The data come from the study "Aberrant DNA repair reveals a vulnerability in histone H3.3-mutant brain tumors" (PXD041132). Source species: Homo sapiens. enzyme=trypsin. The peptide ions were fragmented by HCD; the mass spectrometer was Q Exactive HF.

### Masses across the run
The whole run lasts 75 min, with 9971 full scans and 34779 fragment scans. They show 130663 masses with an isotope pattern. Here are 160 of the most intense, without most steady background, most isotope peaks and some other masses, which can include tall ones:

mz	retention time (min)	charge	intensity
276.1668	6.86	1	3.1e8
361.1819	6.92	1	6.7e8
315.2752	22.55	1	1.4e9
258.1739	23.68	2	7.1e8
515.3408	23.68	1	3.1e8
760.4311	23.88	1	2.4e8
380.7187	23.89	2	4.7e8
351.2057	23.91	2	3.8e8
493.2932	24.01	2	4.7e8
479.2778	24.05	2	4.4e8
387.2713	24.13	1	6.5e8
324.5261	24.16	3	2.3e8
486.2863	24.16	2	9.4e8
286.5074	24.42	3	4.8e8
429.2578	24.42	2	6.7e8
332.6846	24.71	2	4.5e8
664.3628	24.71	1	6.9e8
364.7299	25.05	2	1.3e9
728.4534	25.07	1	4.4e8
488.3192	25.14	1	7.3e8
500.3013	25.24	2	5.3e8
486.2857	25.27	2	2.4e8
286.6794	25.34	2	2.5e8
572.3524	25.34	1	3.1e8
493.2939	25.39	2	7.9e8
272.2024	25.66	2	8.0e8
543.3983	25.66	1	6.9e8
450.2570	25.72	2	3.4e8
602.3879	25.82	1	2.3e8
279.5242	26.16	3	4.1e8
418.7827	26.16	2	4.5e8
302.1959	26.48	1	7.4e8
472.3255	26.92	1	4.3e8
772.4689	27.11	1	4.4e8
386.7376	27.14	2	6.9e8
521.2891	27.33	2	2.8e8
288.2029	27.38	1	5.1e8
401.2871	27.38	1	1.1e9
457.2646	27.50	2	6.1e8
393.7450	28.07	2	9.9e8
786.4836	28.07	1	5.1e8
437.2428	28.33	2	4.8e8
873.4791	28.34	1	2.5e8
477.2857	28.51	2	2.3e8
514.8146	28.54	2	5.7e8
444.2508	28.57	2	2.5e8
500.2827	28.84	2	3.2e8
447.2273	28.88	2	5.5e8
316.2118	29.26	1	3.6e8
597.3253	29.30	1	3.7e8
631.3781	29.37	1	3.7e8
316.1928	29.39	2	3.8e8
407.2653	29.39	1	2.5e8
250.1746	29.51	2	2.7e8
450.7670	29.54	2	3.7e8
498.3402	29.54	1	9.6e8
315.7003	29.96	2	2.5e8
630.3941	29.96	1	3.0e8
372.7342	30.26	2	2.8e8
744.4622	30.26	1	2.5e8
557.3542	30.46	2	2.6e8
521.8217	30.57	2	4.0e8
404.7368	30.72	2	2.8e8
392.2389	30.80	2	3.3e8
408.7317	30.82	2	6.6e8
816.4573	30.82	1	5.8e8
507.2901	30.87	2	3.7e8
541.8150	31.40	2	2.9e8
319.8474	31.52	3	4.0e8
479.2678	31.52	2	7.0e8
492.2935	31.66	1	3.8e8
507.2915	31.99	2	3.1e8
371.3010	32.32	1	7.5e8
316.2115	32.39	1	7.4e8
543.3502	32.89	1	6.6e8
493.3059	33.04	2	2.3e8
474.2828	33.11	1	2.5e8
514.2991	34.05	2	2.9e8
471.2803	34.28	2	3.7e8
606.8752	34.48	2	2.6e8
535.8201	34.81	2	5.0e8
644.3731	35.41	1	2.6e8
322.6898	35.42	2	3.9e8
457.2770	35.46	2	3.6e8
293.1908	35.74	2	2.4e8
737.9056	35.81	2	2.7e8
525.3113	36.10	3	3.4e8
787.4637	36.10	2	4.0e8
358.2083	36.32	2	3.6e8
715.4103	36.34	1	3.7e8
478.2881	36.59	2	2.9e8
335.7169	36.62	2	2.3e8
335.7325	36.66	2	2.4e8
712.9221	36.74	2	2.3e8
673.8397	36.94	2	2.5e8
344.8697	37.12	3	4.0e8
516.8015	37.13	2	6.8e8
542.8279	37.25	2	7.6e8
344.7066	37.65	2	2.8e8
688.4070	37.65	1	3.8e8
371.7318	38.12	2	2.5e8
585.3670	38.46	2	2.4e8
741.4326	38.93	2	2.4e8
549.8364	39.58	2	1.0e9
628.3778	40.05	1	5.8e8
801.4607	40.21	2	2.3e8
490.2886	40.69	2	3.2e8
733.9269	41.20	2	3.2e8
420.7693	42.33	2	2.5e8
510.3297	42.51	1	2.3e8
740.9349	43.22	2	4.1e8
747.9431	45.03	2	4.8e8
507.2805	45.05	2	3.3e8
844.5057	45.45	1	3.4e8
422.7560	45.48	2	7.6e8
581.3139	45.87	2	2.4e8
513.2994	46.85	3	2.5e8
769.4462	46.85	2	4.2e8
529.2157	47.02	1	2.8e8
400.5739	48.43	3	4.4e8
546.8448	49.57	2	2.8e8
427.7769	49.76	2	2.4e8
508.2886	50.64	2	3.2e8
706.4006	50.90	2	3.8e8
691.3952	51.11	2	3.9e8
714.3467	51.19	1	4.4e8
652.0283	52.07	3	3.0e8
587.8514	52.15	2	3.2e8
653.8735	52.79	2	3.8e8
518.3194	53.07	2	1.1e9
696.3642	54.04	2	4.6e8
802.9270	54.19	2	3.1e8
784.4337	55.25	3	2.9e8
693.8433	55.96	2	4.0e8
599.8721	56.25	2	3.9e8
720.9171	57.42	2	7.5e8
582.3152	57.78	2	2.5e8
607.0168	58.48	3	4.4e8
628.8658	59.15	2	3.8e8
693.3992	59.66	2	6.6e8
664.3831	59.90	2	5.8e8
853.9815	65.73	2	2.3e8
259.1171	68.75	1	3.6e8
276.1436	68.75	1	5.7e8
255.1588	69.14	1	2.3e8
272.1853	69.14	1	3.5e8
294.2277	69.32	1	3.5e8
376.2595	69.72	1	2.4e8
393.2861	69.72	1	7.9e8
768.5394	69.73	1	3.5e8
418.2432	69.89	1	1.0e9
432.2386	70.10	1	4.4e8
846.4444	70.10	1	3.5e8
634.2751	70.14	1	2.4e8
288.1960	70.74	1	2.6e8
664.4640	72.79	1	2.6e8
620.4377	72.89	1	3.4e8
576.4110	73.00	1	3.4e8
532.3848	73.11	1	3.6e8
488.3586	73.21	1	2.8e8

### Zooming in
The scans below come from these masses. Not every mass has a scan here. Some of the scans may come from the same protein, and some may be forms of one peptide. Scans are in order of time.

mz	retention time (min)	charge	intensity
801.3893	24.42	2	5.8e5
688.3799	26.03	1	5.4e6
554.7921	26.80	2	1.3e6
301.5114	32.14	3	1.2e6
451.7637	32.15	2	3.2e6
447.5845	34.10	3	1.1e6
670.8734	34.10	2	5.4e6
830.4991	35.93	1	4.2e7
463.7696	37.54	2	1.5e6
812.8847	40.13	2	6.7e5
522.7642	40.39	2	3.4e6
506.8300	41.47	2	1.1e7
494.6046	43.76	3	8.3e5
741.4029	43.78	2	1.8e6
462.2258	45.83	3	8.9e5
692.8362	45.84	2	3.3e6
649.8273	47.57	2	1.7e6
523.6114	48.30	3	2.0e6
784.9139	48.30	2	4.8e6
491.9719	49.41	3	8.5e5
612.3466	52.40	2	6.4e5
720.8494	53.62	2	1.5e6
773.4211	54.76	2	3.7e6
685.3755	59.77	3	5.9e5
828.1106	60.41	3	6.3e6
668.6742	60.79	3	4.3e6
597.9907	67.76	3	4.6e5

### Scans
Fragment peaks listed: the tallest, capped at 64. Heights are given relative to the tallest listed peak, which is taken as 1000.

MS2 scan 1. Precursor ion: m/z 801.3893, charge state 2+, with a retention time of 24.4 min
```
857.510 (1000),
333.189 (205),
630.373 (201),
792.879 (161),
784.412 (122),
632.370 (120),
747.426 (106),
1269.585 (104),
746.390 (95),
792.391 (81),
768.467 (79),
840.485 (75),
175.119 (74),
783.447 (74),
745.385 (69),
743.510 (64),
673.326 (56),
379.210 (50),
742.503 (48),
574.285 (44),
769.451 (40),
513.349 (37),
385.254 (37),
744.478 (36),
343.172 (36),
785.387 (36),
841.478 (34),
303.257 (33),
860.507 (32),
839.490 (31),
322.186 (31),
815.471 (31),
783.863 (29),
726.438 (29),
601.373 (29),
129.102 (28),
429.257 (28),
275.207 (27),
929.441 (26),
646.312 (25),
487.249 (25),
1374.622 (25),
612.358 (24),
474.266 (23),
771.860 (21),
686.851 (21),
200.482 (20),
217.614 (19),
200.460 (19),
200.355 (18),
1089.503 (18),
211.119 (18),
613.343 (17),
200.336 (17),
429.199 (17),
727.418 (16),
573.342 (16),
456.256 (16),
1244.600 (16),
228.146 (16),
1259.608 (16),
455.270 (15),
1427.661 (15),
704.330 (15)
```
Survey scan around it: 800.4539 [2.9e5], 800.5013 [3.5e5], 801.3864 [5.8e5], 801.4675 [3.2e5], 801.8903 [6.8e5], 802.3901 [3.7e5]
Sequence: ARDAAGSGDKPGADTGR
Confidence in the match: 90%
Alternative assignments: none in contention
From: Large ribosomal subunit protein mL53 (MRPL53, Q96EL3)
Assignments: y3+ at 333.19; prec-NH3++ at 792.88; b14+ at 1269.59; prec-H2O++ at 792.39; y1+ at 175.12; y7+ at 673.33; b3+ at 343.17; b10+ at 929.44; y15+ at 1374.62; b2-NH3+ at 211.12; b2+ at 228.15; y14+ at 1259.61; b16+ at 1427.66

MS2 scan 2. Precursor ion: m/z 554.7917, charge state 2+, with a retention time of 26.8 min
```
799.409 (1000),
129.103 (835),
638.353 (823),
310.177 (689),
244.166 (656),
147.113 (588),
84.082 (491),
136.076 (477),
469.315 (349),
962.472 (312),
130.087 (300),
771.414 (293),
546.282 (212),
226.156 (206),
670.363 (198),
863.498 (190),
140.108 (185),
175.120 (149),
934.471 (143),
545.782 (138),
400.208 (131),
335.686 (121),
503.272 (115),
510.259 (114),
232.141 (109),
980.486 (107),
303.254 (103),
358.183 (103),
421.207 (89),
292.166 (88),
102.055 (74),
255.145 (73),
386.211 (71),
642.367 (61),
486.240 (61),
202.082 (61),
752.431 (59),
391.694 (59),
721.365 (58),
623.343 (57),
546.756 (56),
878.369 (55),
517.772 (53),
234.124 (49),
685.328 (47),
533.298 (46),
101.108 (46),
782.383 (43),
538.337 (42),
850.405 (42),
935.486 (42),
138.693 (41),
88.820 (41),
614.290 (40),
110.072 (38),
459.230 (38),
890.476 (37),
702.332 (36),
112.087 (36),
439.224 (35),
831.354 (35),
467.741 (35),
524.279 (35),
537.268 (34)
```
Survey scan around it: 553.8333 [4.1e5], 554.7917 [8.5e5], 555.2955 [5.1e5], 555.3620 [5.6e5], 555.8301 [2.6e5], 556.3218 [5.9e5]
Sequence: SNRQK[Propionyl]EYK
Confidence in the match: 90%
Alternative assignments: none in contention
From: Hepatoma-derived growth factor (HDGF, P51858)
Assignments: b6+ at 799.41; y1-H2O+ at 129.10; y2+ at 310.18; y1+ at 147.11; imm K-NH3 at 84.08; imm Y at 136.08; b7+ at 962.47; y1-NH3+ at 130.09; a6+ at 771.41; prec-NH3++ at 546.28; b5+ at 670.36; prec-H2O++ at 545.78; b6++ at 400.21; b5++ at 335.69; b3+ at 358.18; y3-H2O+ at 421.21; y2-H2O+ at 292.17; imm E at 102.06; a5+ at 642.37; b4+ at 486.24; b2+ at 202.08; b6-NH3++ at 391.69; y4+ at 623.34; imm K at 101.11; b6-NH3+ at 782.38; y6-NH3+ at 890.48; imm R-NH3 at 112.09; y3+ at 439.22

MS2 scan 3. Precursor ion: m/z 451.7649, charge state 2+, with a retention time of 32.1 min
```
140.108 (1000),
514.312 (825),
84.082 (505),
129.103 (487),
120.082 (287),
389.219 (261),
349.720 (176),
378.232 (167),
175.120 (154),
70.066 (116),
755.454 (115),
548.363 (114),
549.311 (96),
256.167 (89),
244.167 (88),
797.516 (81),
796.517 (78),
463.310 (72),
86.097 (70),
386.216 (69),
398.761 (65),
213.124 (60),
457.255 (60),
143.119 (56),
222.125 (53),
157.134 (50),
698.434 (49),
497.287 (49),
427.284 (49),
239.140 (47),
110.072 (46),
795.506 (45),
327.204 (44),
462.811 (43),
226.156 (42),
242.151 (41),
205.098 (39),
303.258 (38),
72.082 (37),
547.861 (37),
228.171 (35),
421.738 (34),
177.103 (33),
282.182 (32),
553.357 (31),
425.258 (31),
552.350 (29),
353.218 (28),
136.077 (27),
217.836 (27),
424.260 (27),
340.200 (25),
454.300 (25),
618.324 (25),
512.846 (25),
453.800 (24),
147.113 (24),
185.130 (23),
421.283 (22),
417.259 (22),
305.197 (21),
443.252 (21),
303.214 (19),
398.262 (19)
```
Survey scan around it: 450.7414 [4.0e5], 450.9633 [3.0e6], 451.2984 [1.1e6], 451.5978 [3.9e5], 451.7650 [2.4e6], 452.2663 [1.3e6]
Sequence: FGK[Propionyl]PNKR
Confidence in the match: 90%
Alternative assignments: none in contention
From: Hepatoma-derived growth factor (HDGF, P51858) (or a close relative)
Assignments: y4+ at 514.31; imm K-NH3 at 84.08; imm F at 120.08; b3+ at 389.22; y5++ at 349.72; y6++ at 378.23; y1+ at 175.12; imm P at 70.07; y6+ at 755.45; y5+ at 698.43; y4-NH3+ at 497.29; b2+ at 205.10; a2+ at 177.10; int. PNK at 340.20; y3+ at 417.26; prec-NH3++ at 443.25; y2+ at 303.21

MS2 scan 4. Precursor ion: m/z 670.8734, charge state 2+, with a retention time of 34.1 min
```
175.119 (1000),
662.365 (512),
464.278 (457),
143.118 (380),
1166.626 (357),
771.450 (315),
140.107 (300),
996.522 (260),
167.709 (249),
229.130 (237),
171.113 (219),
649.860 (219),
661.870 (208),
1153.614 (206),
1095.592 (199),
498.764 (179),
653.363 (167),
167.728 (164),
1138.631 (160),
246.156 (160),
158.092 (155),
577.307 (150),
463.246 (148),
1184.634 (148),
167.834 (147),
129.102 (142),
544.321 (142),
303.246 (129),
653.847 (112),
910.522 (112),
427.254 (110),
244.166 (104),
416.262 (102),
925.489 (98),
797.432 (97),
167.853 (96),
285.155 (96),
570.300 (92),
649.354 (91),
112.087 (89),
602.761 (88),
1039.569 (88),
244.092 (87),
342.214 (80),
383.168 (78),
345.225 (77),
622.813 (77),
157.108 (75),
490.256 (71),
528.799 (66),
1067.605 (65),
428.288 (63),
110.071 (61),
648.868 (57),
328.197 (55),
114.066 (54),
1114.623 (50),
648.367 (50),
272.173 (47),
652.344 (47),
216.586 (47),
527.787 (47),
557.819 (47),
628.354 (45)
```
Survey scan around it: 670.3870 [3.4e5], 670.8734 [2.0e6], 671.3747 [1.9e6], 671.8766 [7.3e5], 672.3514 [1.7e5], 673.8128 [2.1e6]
Sequence: AVNERVQQAVAR
Confidence in the match: 99%
Alternative assignments: none in contention
From: Pyridoxal phosphate homeostasis protein (PLPBP, O94903)
Assignments: y1+ at 175.12; prec-NH3++ at 662.37; y8++ at 464.28; a2+ at 143.12; b11+ at 1166.63; y7+ at 771.45; b9+ at 996.52; y2-NH3+ at 229.13; b2+ at 171.11; prec-H2O++ at 661.87; y10-NH3+ at 1153.61; b10+ at 1095.59; b9++ at 498.76; a11+ at 1138.63; y2+ at 246.16; y1-NH3+ at 158.09; y10-NH3++ at 577.31; b8++ at 463.25; y5+ at 544.32; y8-NH3+ at 910.52; y4+ at 416.26; b8+ at 925.49; b7+ at 797.43; b3+ at 285.16; b5+ at 570.30; imm R-NH3 at 112.09; y9-NH3+ at 1039.57; int. NE at 244.09; y3+ at 345.23; y1-H2O+ at 157.11; b9-NH3++ at 490.26; y9++ at 528.80; y3-NH3+ at 328.20; b6-NH3+ at 652.34

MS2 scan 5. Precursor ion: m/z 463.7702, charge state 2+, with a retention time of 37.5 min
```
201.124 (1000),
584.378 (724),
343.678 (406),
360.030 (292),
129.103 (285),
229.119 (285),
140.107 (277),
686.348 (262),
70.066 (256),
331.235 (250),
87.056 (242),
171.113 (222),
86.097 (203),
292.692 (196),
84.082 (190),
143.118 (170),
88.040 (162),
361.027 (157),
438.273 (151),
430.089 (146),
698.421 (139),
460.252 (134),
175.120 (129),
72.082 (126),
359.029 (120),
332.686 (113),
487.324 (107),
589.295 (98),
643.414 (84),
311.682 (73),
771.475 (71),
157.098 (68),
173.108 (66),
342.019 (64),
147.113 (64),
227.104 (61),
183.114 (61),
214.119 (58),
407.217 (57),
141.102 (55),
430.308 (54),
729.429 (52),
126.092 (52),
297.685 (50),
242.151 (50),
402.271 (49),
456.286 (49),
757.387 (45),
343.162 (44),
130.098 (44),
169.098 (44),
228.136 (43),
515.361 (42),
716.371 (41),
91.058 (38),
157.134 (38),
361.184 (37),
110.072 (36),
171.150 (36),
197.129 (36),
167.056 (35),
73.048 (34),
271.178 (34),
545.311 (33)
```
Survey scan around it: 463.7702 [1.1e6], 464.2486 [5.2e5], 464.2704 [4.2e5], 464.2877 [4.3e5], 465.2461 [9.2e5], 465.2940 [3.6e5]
Sequence: DLNPGVK[Propionyl]K
Confidence in the match: 90%
Alternative assignments: none in contention
From: LIM and cysteine-rich domains protein 1 (LMCD1, Q9NZU5)
Assignments: a2+ at 201.12; y5+ at 584.38; y1-H2O+ at 129.10; b2+ at 229.12; imm P at 70.07; y2+ at 331.24; imm N at 87.06; imm L/I at 86.10; y5++ at 292.69; imm K-NH3 at 84.08; a1+ at 88.04; int. PGVK[Propionyl] at 438.27; y6+ at 698.42; imm V at 72.08; y4+ at 487.32; int. GV at 157.10; y1+ at 147.11; y3+ at 430.31; b3+ at 343.16; int. LN at 228.14

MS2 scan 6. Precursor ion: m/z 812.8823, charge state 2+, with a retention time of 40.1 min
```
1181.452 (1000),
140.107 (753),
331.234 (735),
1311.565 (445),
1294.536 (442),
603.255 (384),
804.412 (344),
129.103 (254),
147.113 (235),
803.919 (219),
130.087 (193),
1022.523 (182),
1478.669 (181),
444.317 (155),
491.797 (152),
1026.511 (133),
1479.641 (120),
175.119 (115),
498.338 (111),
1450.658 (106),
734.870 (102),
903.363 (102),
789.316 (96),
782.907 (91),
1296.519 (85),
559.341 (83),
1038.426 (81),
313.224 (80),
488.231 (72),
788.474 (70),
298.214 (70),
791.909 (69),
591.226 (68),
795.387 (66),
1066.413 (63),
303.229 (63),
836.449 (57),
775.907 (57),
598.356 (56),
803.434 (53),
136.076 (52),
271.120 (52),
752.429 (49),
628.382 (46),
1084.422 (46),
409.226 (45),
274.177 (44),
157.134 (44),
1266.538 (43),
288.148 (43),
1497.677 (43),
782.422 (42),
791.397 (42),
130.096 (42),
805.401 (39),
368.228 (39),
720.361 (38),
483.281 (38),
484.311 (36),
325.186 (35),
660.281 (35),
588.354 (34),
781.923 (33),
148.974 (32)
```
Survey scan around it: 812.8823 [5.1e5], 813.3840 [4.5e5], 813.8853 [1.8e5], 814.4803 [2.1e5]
Sequence: MRAEDGENYDIK[Propionyl]K
Confidence in the match: 90%
Alternative assignments: none in contention
From: Tubulin-specific chaperone A (TBCA, O75347)
Assignments: b10+ at 1181.45; y2+ at 331.23; b11+ at 1294.54; b5+ at 603.26; y1-H2O+ at 129.10; y1+ at 147.11; y1-NH3+ at 130.09; y8+ at 1022.52; b12+ at 1478.67; y3+ at 444.32; a12+ at 1450.66; b8+ at 903.36; b7+ at 789.32; y4+ at 559.34; a9+ at 1038.43; y2-H2O+ at 313.22; b4+ at 488.23; int. IK[Propionyl] at 298.21; b10++ at 591.23; b9+ at 1066.41; y6+ at 836.45; imm Y at 136.08; b2-NH3+ at 271.12; a11+ at 1266.54; b2+ at 288.15; b6+ at 660.28

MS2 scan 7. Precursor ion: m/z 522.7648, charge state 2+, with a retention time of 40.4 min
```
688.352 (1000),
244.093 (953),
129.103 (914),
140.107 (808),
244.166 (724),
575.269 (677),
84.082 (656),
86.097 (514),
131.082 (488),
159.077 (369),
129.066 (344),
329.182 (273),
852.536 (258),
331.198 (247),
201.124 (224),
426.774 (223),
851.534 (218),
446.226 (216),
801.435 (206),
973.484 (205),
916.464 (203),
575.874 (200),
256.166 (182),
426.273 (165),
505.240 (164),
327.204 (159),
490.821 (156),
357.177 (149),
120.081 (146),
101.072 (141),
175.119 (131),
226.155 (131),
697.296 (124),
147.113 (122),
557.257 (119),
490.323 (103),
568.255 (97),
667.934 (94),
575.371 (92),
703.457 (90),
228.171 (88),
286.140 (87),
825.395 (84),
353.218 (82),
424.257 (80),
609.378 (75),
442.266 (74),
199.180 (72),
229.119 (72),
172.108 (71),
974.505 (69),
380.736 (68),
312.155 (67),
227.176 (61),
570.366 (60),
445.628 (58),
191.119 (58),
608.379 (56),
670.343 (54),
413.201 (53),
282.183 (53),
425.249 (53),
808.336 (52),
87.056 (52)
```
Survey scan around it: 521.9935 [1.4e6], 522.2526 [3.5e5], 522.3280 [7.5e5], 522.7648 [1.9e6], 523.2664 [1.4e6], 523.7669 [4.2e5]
Sequence: AGDLLEDSPK
Confidence in the match: 99%
Alternative assignments: none in contention
From: Hepatoma-derived growth factor (HDGF, P51858)
Assignments: y6+ at 688.35; b3+ at 244.09; y1-H2O+ at 129.10; y2+ at 244.17; y5+ at 575.27; imm K-NH3 at 84.08; imm L/I at 86.10; b2+ at 129.07; a4+ at 329.18; y3+ at 331.20; int. DL-CO at 201.12; y4+ at 446.23; y7+ at 801.44; y9+ at 973.48; y8+ at 916.46; b4+ at 357.18; a2+ at 101.07; y2-H2O+ at 226.16; y1+ at 147.11; y5-H2O+ at 557.26; int. GDL at 286.14; int. LL-CO at 199.18; int. DL at 229.12; int. LL at 227.18; y6-H2O+ at 670.34

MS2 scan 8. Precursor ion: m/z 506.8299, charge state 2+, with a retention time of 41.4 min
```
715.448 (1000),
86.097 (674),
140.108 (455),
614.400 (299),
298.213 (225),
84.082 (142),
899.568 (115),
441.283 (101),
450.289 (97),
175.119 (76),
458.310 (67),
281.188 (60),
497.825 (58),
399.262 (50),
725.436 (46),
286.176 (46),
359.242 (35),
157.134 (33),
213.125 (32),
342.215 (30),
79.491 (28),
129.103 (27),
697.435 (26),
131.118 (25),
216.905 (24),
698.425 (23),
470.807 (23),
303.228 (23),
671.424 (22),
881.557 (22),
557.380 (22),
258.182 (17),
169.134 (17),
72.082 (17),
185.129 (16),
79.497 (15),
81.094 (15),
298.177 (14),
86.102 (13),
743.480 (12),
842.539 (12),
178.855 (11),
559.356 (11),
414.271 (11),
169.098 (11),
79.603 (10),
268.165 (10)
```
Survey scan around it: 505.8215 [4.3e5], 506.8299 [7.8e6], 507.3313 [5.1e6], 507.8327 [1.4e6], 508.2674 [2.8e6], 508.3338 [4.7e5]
Sequence: IK[Propionyl]TGVVK[Propionyl]R
Confidence in the match: 90%
Alternative assignments: none in contention
From: Tubulin-specific chaperone A (TBCA, O75347)
Assignments: y6+ at 715.45; imm L/I at 86.10; y5+ at 614.40; b2+ at 298.21; y7+ at 899.57; y3-NH3+ at 441.28; y7++ at 450.29; y1+ at 175.12; y3+ at 458.31; b2-NH3+ at 281.19; prec-H2O++ at 497.83; b3+ at 399.26; int. K[Propionyl]T at 286.18; y2+ at 359.24; y2-NH3+ at 342.22; y6-H2O+ at 697.44; y6-NH3+ at 698.43; y7-H2O+ at 881.56; y4+ at 557.38; int. K[Propionyl]T-CO at 258.18; imm V at 72.08; int. K[Propionyl]T-H2O at 268.17

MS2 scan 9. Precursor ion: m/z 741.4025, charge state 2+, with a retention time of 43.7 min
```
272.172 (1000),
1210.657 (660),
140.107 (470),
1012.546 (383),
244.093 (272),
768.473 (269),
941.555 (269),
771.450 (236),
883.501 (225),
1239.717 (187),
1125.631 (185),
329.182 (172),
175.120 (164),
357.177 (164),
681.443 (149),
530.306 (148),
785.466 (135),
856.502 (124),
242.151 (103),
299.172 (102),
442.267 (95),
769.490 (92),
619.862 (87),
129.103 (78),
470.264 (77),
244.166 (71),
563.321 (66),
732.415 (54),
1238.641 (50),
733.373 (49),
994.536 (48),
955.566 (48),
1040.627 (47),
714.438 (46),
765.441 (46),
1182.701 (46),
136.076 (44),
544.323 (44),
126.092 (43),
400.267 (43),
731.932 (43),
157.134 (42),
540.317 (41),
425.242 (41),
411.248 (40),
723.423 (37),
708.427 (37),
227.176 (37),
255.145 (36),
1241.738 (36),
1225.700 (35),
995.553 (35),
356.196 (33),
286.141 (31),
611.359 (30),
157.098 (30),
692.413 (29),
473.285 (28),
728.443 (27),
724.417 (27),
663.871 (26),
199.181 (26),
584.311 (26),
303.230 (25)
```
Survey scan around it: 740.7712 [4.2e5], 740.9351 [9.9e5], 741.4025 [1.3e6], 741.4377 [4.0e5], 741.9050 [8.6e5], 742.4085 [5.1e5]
Compared with scan 7, the neutral mass is about 437.28 Da heavier. Recurring here: that scan's b3+, b4+ and y2+. Shifted by that mass: that scan's y3+ to 768.47 (y6+ here), y4+ to 883.50 (y7+ here), y5+ to 1012.55 (y8+ here), y6+ to 1125.63 (y9+ here).
Sequence: AGDLLEDSPK[Propionyl]RPK
Confidence in the match: 90%
Alternative assignments: none in contention
From: Hepatoma-derived growth factor (HDGF, P51858)
Assignments: y8+ at 1012.55; b3+ at 244.09; y6+ at 768.47; y7+ at 883.50; y9+ at 1125.63; a4+ at 329.18; b4+ at 357.18; y5+ at 681.44; a5+ at 442.27; y10++ at 619.86; y1-H2O+ at 129.10; b5+ at 470.26; y2+ at 244.17; y9++ at 563.32; b11+ at 1238.64; y8-H2O+ at 994.54; y3+ at 400.27; int. GDL at 286.14

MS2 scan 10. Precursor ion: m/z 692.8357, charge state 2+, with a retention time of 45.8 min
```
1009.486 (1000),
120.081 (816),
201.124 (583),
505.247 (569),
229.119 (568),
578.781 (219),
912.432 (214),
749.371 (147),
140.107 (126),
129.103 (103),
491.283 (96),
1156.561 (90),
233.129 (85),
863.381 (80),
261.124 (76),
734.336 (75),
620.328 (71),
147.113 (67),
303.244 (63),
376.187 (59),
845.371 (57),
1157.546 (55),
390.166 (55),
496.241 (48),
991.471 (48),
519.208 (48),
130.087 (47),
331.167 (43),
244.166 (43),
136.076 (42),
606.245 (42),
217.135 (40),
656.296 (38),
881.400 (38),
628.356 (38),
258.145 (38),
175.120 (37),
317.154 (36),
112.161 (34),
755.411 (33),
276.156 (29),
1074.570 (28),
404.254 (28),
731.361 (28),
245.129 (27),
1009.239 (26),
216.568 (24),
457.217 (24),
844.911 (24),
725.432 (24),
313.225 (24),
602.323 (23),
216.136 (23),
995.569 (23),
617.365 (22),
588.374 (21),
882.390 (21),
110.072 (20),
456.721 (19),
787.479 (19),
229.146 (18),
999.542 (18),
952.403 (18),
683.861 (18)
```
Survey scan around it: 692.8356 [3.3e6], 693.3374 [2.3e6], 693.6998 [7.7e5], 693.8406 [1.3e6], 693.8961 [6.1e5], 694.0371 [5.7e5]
Sequence: DLFPYEESKEK
Confidence in the match: 99%
Alternative assignments: none in contention
From: Hepatoma-derived growth factor (HDGF, P51858)
Assignments: y8+ at 1009.49; imm F at 120.08; a2+ at 201.12; y8++ at 505.25; b2+ at 229.12; y9++ at 578.78; y7+ at 912.43; y6+ at 749.37; y1-H2O+ at 129.10; y4+ at 491.28; y9+ at 1156.56; int. PY-CO at 233.13; int. PY at 261.12; int. PYEESK at 734.34; y5+ at 620.33; y1+ at 147.11; b3+ at 376.19; int. PYE at 390.17; y8-H2O++ at 496.24; y8-H2O+ at 991.47; int. PYEE at 519.21; y1-NH3+ at 130.09; imm Y at 136.08; int. PYEES at 606.25; int. FP-CO at 217.14; y2-H2O+ at 258.15; y2+ at 276.16; y3+ at 404.25; y6-H2O+ at 731.36; int. FP at 245.13; int. SK at 216.14; y7++ at 456.72

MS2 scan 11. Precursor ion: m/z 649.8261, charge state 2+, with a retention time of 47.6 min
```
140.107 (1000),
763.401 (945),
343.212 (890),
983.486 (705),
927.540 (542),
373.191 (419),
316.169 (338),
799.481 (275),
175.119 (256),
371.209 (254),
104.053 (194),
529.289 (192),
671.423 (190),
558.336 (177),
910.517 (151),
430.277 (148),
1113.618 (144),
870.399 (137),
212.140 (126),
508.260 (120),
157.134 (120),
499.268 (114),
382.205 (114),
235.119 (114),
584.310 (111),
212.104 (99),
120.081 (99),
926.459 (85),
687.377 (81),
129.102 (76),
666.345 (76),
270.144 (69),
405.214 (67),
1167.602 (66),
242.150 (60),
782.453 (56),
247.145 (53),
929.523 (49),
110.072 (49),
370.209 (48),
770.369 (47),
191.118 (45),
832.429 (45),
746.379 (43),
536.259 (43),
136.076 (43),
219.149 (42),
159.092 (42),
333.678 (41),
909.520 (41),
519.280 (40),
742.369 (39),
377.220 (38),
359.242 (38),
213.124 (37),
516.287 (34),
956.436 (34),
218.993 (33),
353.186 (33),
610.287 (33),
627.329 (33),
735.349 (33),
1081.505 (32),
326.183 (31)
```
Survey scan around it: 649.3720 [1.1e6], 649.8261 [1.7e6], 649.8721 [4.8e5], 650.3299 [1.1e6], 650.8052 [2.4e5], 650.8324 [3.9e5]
Sequence: MK[Propionyl]GYPHWPAR
Confidence in the match: 90%
Alternative assignments: none in contention
From: Hepatoma-derived growth factor (HDGF, P51858) (or a close relative)
Assignments: y6+ at 763.40; y3+ at 343.21; y8+ at 983.49; b3+ at 373.19; b2+ at 316.17; y1+ at 175.12; imm M at 104.05; y4+ at 529.29; a4+ at 508.26; y6++ at 382.21; int. PH at 235.12; y9++ at 584.31; y7+ at 926.46; y5+ at 666.35; int. K[Propionyl]GY at 405.21; y9+ at 1167.60; int. K[Propionyl]G at 242.15; imm H at 110.07; b6+ at 770.37; y6-NH3+ at 746.38; b4+ at 536.26; imm Y at 136.08; imm W at 159.09; y5++ at 333.68; a6+ at 742.37; b7+ at 956.44; y3-NH3+ at 326.18

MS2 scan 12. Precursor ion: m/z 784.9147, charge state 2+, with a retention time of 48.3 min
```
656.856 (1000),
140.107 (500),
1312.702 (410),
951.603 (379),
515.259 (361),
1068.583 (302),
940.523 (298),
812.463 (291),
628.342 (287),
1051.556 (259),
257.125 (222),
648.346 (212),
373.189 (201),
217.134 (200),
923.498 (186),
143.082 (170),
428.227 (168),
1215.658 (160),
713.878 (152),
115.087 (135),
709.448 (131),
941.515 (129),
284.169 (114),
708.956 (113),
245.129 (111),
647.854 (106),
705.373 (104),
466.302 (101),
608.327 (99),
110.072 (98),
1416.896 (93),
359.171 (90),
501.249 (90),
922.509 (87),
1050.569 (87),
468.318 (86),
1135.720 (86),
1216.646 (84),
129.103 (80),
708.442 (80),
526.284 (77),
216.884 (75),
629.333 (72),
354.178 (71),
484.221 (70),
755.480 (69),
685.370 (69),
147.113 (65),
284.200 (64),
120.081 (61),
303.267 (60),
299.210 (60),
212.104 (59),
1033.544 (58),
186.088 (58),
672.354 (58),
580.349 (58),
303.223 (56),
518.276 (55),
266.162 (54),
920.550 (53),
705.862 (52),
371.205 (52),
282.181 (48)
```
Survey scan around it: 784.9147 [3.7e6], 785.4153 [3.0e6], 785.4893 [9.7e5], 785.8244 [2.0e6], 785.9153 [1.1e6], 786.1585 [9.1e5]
Sequence: AANPFQQK[Propionyl]LSGSHK
Confidence in the match: 90%
Alternative assignments: none in contention
From: Protein tweety homolog 3 (TTYH3, Q9C0H2)
Assignments: y11++ at 656.86; y11+ at 1312.70; y5+ at 515.26; y9+ at 1068.58; y8+ at 940.52; y7+ at 812.46; y6+ at 628.34; y9-NH3+ at 1051.56; b3+ at 257.13; y11-NH3++ at 648.35; int. PFQ at 373.19; int. PF-CO at 217.13; y8-NH3+ at 923.50; b2+ at 143.08; y4+ at 428.23; y10+ at 1215.66; y12++ at 713.88; a2+ at 115.09; y2+ at 284.17; int. PF at 245.13; y11-H2O++ at 647.85; y10++ at 608.33; imm H at 110.07; int. NPF at 359.17; b5+ at 501.25; y8-H2O+ at 922.51; y9-H2O+ at 1050.57; y1-H2O+ at 129.10; y9-NH3++ at 526.28; b4+ at 354.18; b5-NH3+ at 484.22; int. PFQQK[Propionyl] at 685.37; y1+ at 147.11; imm F at 120.08; int. NP at 212.10; int. AN at 186.09; y2-H2O+ at 266.16; y3+ at 371.21

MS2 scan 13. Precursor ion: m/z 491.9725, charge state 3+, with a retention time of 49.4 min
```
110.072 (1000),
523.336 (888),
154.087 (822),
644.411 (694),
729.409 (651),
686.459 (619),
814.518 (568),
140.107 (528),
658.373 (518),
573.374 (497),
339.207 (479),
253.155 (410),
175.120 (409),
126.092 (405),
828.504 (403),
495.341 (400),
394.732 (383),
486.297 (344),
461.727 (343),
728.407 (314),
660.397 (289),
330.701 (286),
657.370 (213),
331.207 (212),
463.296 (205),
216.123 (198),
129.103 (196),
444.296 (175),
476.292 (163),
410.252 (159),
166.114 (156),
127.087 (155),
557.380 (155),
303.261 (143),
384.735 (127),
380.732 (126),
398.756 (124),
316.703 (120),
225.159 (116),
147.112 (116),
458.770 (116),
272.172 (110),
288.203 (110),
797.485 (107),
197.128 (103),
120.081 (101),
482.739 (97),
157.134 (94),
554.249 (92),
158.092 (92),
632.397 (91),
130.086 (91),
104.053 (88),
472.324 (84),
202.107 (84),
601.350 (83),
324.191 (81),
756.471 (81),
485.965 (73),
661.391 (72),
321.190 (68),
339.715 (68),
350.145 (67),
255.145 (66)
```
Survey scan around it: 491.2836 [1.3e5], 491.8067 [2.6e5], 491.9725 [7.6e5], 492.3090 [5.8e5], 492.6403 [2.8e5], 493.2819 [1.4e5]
Sequence: RVPGLHQLTK[Propionyl]LR
Confidence in the match: 90%
Alternative assignments: none in contention
From: Ribonuclease P protein subunit p25-like protein (RPP25L, Q8N5L8)
Assignments: imm H at 110.07; b5+ at 523.34; y5+ at 686.46; y6+ at 814.52; y4+ at 573.37; y1+ at 175.12; a5+ at 495.34; b7++ at 394.73; prec-NH3+++ at 486.30; b6+ at 660.40; b6++ at 330.70; y7++ at 476.29; b4+ at 410.25; y6-H2O++ at 398.76; y2+ at 288.20; y6-NH3+ at 797.49; b2-NH3++ at 120.08; y1-NH3+ at 158.09; a6+ at 632.40; y3+ at 472.32

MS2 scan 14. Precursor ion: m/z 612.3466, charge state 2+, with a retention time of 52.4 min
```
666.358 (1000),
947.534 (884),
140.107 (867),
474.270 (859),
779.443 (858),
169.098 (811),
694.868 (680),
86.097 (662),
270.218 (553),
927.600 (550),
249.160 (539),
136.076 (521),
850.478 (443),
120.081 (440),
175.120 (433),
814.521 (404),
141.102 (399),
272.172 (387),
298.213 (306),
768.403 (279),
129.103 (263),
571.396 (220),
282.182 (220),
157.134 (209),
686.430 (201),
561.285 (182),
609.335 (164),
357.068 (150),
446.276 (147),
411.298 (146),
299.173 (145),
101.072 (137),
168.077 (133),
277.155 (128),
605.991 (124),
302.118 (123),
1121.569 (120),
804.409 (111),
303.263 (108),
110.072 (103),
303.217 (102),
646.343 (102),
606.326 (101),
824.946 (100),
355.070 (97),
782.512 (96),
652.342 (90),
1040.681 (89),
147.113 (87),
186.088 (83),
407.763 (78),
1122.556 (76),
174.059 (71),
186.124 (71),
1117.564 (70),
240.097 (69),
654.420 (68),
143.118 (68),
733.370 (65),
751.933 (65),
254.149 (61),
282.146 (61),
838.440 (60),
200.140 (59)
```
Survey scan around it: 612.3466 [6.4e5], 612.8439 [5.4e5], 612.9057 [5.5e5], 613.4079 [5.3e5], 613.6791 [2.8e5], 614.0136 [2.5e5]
Sequence: YLPALGYSK[Propionyl]R
Confidence in the match: 85%
Alternative assignments: other [15%]
From: Tyrosine--tRNA ligase, cytoplasmic (YARS1, P54577)
Assignments: y5+ at 666.36; y8+ at 947.53; y8++ at 474.27; y6+ at 779.44; imm L/I at 86.10; a2+ at 249.16; imm Y at 136.08; y7+ at 850.48; y1+ at 175.12; int. LPA at 282.18; y4+ at 609.34; y3+ at 446.28; b2+ at 277.16

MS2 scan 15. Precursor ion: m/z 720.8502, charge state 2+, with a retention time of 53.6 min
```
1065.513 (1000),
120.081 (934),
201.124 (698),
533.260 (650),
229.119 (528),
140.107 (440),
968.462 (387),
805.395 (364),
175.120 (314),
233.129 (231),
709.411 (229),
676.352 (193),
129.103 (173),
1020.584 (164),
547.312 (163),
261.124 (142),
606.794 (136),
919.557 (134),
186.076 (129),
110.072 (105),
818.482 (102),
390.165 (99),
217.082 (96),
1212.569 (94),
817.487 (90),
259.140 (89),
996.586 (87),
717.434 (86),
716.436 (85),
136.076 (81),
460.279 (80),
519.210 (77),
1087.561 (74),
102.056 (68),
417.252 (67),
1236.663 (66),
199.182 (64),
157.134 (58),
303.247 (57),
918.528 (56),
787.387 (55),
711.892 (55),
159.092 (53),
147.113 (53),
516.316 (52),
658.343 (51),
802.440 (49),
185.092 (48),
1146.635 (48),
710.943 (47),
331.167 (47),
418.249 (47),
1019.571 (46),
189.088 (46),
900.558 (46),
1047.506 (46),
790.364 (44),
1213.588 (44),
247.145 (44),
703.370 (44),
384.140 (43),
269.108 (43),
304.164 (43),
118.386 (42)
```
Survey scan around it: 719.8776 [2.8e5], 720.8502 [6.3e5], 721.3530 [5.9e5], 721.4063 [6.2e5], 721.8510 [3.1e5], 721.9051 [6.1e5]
Against scan 10, this peptide measures about 56.03 Da heavier. Recurring here: scan 10's b2+ and y1+. Shifted by that mass: that scan's y3+ to 460.28, y4+ to 547.31, y5+ to 676.35, y6+ to 805.40, y7+ to 968.46.
Sequence: DLFPYEESK[Propionyl]EK
Confidence in the match: 90%
Alternative assignments: none in contention
From: Hepatoma-derived growth factor (HDGF, P51858)
Assignments: y8+ at 1065.51; imm F at 120.08; a2+ at 201.12; y8++ at 533.26; b2+ at 229.12; y7+ at 968.46; y6+ at 805.40; int. PY-CO at 233.13; y5+ at 676.35; y1-H2O+ at 129.10; y4+ at 547.31; int. PY at 261.12; y9++ at 606.79; int. PYE at 390.17; int. ES at 217.08; imm Y at 136.08; y3+ at 460.28; int. PYEE at 519.21; imm E at 102.06; y6-H2O+ at 787.39; y1+ at 147.11; y5-H2O+ at 658.34; int. ES-CO at 189.09; y8-H2O+ at 1047.51; int. PYEESK[Propionyl] at 790.36

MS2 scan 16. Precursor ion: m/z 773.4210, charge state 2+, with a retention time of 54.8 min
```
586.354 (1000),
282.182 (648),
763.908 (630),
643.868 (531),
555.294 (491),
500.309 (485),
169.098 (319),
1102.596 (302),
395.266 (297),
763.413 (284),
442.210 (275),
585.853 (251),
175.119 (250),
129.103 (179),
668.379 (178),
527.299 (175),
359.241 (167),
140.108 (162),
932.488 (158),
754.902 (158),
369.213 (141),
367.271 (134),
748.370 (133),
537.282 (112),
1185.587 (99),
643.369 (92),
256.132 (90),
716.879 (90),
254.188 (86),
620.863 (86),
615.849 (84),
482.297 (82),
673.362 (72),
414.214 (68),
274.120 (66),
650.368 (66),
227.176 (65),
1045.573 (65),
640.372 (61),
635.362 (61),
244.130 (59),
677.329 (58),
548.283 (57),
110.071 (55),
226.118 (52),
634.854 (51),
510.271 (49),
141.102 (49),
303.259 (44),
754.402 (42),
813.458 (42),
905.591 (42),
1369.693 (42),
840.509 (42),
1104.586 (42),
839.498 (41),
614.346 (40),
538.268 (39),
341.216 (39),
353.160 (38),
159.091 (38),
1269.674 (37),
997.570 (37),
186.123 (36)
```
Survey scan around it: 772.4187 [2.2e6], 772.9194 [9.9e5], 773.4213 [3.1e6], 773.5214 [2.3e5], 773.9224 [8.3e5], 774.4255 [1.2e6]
Sequence: LSDKGLK[Propionyl]AELMER
Confidence in the match: 40%
Alternative assignments: other [60%]
From: Heterogeneous nuclear ribonucleoprotein U (HNRNPU, Q00839), if the peptide is right
Assignments: a6+ at 586.35; y9+ at 1102.60; y1+ at 175.12; y7+ at 932.49; y6+ at 748.37; y12++ at 716.88; y10++ at 615.85; y11++ at 673.36; y8+ at 1045.57; y5+ at 677.33; y4+ at 548.28; b6+ at 614.35

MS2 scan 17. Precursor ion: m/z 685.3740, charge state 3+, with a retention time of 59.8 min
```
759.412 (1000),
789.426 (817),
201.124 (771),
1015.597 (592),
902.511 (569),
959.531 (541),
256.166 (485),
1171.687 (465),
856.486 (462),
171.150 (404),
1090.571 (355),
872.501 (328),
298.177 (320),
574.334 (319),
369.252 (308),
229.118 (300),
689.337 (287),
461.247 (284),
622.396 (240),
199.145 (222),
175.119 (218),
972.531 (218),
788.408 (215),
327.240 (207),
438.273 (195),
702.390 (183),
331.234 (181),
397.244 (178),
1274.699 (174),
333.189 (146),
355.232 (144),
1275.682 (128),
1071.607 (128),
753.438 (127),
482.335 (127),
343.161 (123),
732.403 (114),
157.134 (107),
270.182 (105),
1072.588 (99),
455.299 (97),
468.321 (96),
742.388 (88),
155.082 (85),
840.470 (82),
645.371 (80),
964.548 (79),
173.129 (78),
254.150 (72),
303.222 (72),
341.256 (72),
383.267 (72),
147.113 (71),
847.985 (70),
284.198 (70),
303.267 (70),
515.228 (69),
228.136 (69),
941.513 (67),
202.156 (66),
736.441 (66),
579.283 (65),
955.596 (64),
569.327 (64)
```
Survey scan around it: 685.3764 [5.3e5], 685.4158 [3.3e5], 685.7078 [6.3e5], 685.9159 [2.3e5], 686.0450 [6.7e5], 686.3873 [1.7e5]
Compared with scan 5, the neutral mass is about 1127.57 Da heavier. Shared peaks include that scan's b2+ and b3+. Shifted by that mass, divided by the ion's charge: that scan's y1+ to 1274.70 (y11+ here), y5++ to 856.49 (y15++ here).
Sequence: DLNPGVK[Propionyl]K[Propionyl]MSLGQLQSAR
Confidence in the match: 90%
Alternative assignments: none in contention
From: LIM and cysteine-rich domains protein 1 (LMCD1, Q9NZU5)
Assignments: y7+ at 759.41; a2+ at 201.12; y9+ at 959.53; y15++ at 856.49; y10+ at 1090.57; y8+ at 872.50; y5+ at 574.33; b2+ at 229.12; y4+ at 461.25; int. PGVK[Propionyl]K[Propionyl] at 622.40; y1+ at 175.12; int. PGVK[Propionyl] at 438.27; y6+ at 702.39; y11+ at 1274.70; y3+ at 333.19; int. PGVK[Propionyl]K[Propionyl]M at 753.44; b3+ at 343.16; int. VK[Propionyl]K[Propionyl] at 468.32; y7-NH3+ at 742.39; b8+ at 964.55; int. PGV at 254.15; y9-H2O+ at 941.51; b6-NH3+ at 579.28

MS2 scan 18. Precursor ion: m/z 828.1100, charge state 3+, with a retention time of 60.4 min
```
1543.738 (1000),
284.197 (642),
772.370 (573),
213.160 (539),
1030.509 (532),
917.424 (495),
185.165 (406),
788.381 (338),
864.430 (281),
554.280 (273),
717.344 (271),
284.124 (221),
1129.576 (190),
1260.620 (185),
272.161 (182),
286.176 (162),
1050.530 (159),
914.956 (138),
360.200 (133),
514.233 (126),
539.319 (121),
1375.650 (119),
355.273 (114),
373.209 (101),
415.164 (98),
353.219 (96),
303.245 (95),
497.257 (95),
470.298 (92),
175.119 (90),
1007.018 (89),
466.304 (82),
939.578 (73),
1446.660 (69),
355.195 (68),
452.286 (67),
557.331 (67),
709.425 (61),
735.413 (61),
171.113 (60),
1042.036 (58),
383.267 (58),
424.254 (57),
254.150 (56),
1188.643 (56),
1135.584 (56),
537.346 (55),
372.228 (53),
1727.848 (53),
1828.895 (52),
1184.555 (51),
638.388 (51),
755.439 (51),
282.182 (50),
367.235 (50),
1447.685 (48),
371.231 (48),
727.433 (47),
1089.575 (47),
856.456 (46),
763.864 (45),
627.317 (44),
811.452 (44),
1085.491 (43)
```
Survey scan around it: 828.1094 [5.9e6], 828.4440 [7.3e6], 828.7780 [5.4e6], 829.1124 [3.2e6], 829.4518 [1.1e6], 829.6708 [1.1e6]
Sequence: LVAVSK[Propionyl]TK[Propionyl]PADMVIEAYGHGQR
Confidence in the match: 90%
Alternative assignments: none in contention
From: Pyridoxal phosphate homeostasis protein (PLPBP, O94903)
Assignments: y14+ at 1543.74; b3+ at 284.20; y14++ at 772.37; b2+ at 213.16; y9+ at 1030.51; y8+ at 917.42; a2+ at 185.17; y7+ at 788.38; y15++ at 864.43; y5+ at 554.28; y6+ at 717.34; int. PAD at 284.12; y10+ at 1129.58; y11+ at 1260.62; int. SK[Propionyl] at 272.16; int. K[Propionyl]T at 286.18; y18++ at 1050.53; y16++ at 914.96; y3+ at 360.20; int. PADMV at 514.23; y12+ at 1375.65; a4+ at 355.27; int. SK[Propionyl]T at 373.21; int. PADM at 415.16; int. K[Propionyl]PA at 353.22; y4+ at 497.26; b5+ at 470.30; y1+ at 175.12; y17++ at 1007.02; int. SK[Propionyl]T-H2O at 355.20; b5-H2O+ at 452.29; int. SK[Propionyl]TK[Propionyl] at 557.33; int. VA at 171.11; b4+ at 383.27; int. SK[Propionyl]-H2O at 254.15; y20++ at 1135.58; y15+ at 1727.85; y16+ at 1828.90; int. K[Propionyl]P at 282.18; int. VSK[Propionyl] at 371.23; y14-NH3++ at 763.86; int. PADMVI at 627.32

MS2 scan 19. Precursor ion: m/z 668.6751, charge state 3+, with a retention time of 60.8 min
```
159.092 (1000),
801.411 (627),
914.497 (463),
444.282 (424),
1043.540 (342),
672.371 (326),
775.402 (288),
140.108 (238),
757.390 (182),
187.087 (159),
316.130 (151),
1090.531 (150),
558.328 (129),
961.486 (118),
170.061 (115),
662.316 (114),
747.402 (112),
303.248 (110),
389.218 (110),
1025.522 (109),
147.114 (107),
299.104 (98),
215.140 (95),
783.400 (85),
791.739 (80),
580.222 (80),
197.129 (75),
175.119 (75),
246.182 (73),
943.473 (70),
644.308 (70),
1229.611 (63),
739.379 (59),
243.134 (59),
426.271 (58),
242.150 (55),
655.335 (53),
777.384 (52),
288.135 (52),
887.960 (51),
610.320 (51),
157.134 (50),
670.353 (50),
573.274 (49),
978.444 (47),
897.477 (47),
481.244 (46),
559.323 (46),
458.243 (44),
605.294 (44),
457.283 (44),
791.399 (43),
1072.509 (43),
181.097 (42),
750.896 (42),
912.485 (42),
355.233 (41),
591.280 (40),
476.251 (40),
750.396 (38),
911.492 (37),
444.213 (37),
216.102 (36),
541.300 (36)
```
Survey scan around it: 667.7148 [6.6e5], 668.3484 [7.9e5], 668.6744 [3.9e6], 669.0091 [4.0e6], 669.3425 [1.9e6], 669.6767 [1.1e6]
Sequence: [Propionyl]-KGFSEGLWEIENNPTVK
Confidence in the match: 75%
Alternative assignments: K[Propionyl]GFSEGLWEIENNPTVK [10%]
The peaks do not settle the modification site.
From: Hepatoma-derived growth factor (HDGF, P51858)
Assignments, taking the likeliest candidate: imm W at 159.09; y7+ at 801.41; y8+ at 914.50; y4+ at 444.28; y9+ at 1043.54; y6+ at 672.37; b7+ at 775.40; b7-H2O+ at 757.39; int. WE at 316.13; b9+ at 1090.53; y5+ at 558.33; b8+ at 961.49; b6+ at 662.32; a7+ at 747.40; b3+ at 389.22; y9-H2O+ at 1025.52; y1+ at 147.11; int. EI-CO at 215.14; y7-H2O+ at 783.40; y2+ at 246.18; b8-H2O+ at 943.47; b6-H2O+ at 644.31; y10+ at 1229.61; int. EI at 243.13; y4-H2O+ at 426.27; b2+ at 242.15; int. WE-CO at 288.14; a1+ at 157.13; y8-NH3+ at 897.48; b8++ at 481.24; b4-H2O+ at 458.24; b5+ at 605.29; b9-H2O+ at 1072.51; b4+ at 476.25; y5-NH3+ at 541.30

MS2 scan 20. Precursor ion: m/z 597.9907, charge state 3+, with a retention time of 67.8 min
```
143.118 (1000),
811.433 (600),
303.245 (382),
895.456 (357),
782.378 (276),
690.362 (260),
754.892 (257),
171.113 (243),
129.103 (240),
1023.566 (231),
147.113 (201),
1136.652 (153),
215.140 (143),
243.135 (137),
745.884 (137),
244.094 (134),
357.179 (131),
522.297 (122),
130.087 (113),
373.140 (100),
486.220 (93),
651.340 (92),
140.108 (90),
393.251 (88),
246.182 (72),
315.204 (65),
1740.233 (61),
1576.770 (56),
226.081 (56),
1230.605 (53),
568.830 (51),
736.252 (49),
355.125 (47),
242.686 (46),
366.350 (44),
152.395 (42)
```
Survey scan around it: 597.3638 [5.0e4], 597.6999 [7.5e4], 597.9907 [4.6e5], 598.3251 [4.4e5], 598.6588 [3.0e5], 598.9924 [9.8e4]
Sequence: GLLENELKLMEEFVK
Confidence in the match: 99%
Alternative assignments: none in contention
From: LIM and cysteine-rich domains protein 1 (LMCD1, Q9NZU5)
Assignments: a2+ at 143.12; y13++ at 811.43; y7+ at 895.46; y6+ at 782.38; y11++ at 690.36; y12++ at 754.89; b2+ at 171.11; y1-H2O+ at 129.10; y8+ at 1023.57; y1+ at 147.11; y9+ at 1136.65; int. LE-CO at 215.14; int. LE at 243.14; y12-H2O++ at 745.88; int. EN at 244.09; int. LEN at 357.18; y4+ at 522.30; y1-NH3+ at 130.09; int. ENE at 373.14; int. LENE at 486.22; y5+ at 651.34; y3+ at 393.25; y2+ at 246.18; y9++ at 568.83; int. ENE-H2O at 355.13

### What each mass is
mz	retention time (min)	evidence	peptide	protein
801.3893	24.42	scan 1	ARDAAGSGDKPGADTGR	MRPL53
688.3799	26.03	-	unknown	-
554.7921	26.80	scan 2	SNRQK[Propionyl]EYK	HDGF
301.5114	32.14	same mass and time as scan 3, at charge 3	FGK[Propionyl]PNKR	HDGF (or a close relative)
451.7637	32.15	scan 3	FGK[Propionyl]PNKR	HDGF (or a close relative)
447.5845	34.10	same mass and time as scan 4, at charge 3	AVNERVQQAVAR	PLPBP
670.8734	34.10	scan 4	AVNERVQQAVAR	PLPBP
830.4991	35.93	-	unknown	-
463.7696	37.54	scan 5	DLNPGVK[Propionyl]K	LMCD1
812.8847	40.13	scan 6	MRAEDGENYDIK[Propionyl]K	TBCA
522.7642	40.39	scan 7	AGDLLEDSPK	HDGF
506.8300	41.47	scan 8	IK[Propionyl]TGVVK[Propionyl]R	TBCA
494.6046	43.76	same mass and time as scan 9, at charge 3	AGDLLEDSPK[Propionyl]RPK	HDGF
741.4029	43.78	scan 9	AGDLLEDSPK[Propionyl]RPK	HDGF
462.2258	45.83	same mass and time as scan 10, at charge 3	DLFPYEESKEK	HDGF
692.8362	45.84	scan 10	DLFPYEESKEK	HDGF
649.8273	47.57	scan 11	MK[Propionyl]GYPHWPAR	HDGF (or a close relative)
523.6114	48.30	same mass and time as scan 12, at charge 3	AANPFQQK[Propionyl]LSGSHK	TTYH3
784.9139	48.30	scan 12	AANPFQQK[Propionyl]LSGSHK	TTYH3
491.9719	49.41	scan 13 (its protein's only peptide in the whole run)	RVPGLHQLTK[Propionyl]LR	RPP25L (rests on one peptide)
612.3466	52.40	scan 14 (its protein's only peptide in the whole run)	YLPALGYSK[Propionyl]R	YARS1 (rests on one peptide)
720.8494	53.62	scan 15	DLFPYEESK[Propionyl]EK	HDGF
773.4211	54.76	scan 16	LSDKGLK[Propionyl]AELMER (only a guess)	HNRNPU, if the peptide is right
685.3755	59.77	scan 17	DLNPGVK[Propionyl]K[Propionyl]MSLGQLQSAR	LMCD1
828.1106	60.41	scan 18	LVAVSK[Propionyl]TK[Propionyl]PADMVIEAYGHGQR	PLPBP
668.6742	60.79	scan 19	[Propionyl]-KGFSEGLWEIENNPTVK (site uncertain)	HDGF
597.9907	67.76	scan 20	GLLENELKLMEEFVK	LMCD1

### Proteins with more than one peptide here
- Scans 2, 3, 7, 9, 10, 11, 15 and 19: 7 peptides of Hepatoma-derived growth factor (HDGF, P51858). These scans cover residues 4-11, 20-29, 62-96 and 158-170 of its 240 residues. 2 of the peptides could also come from a close relative.
- Scans 4 and 18: 2 peptides of Pyridoxal phosphate homeostasis protein (PLPBP, O94903). These scans cover residues 19-30 and 42-63 of its 275 residues.
- Scans 5, 17 and 20: 3 peptides of LIM and cysteine-rich domains protein 1 (LMCD1, Q9NZU5). These scans cover residues 7-24 and 173-187 of its 365 residues.
- Scans 6 and 8: 2 peptides of Tubulin-specific chaperone A (TBCA, O75347). These scans cover residues 11-18 and 40-52 of its 108 residues.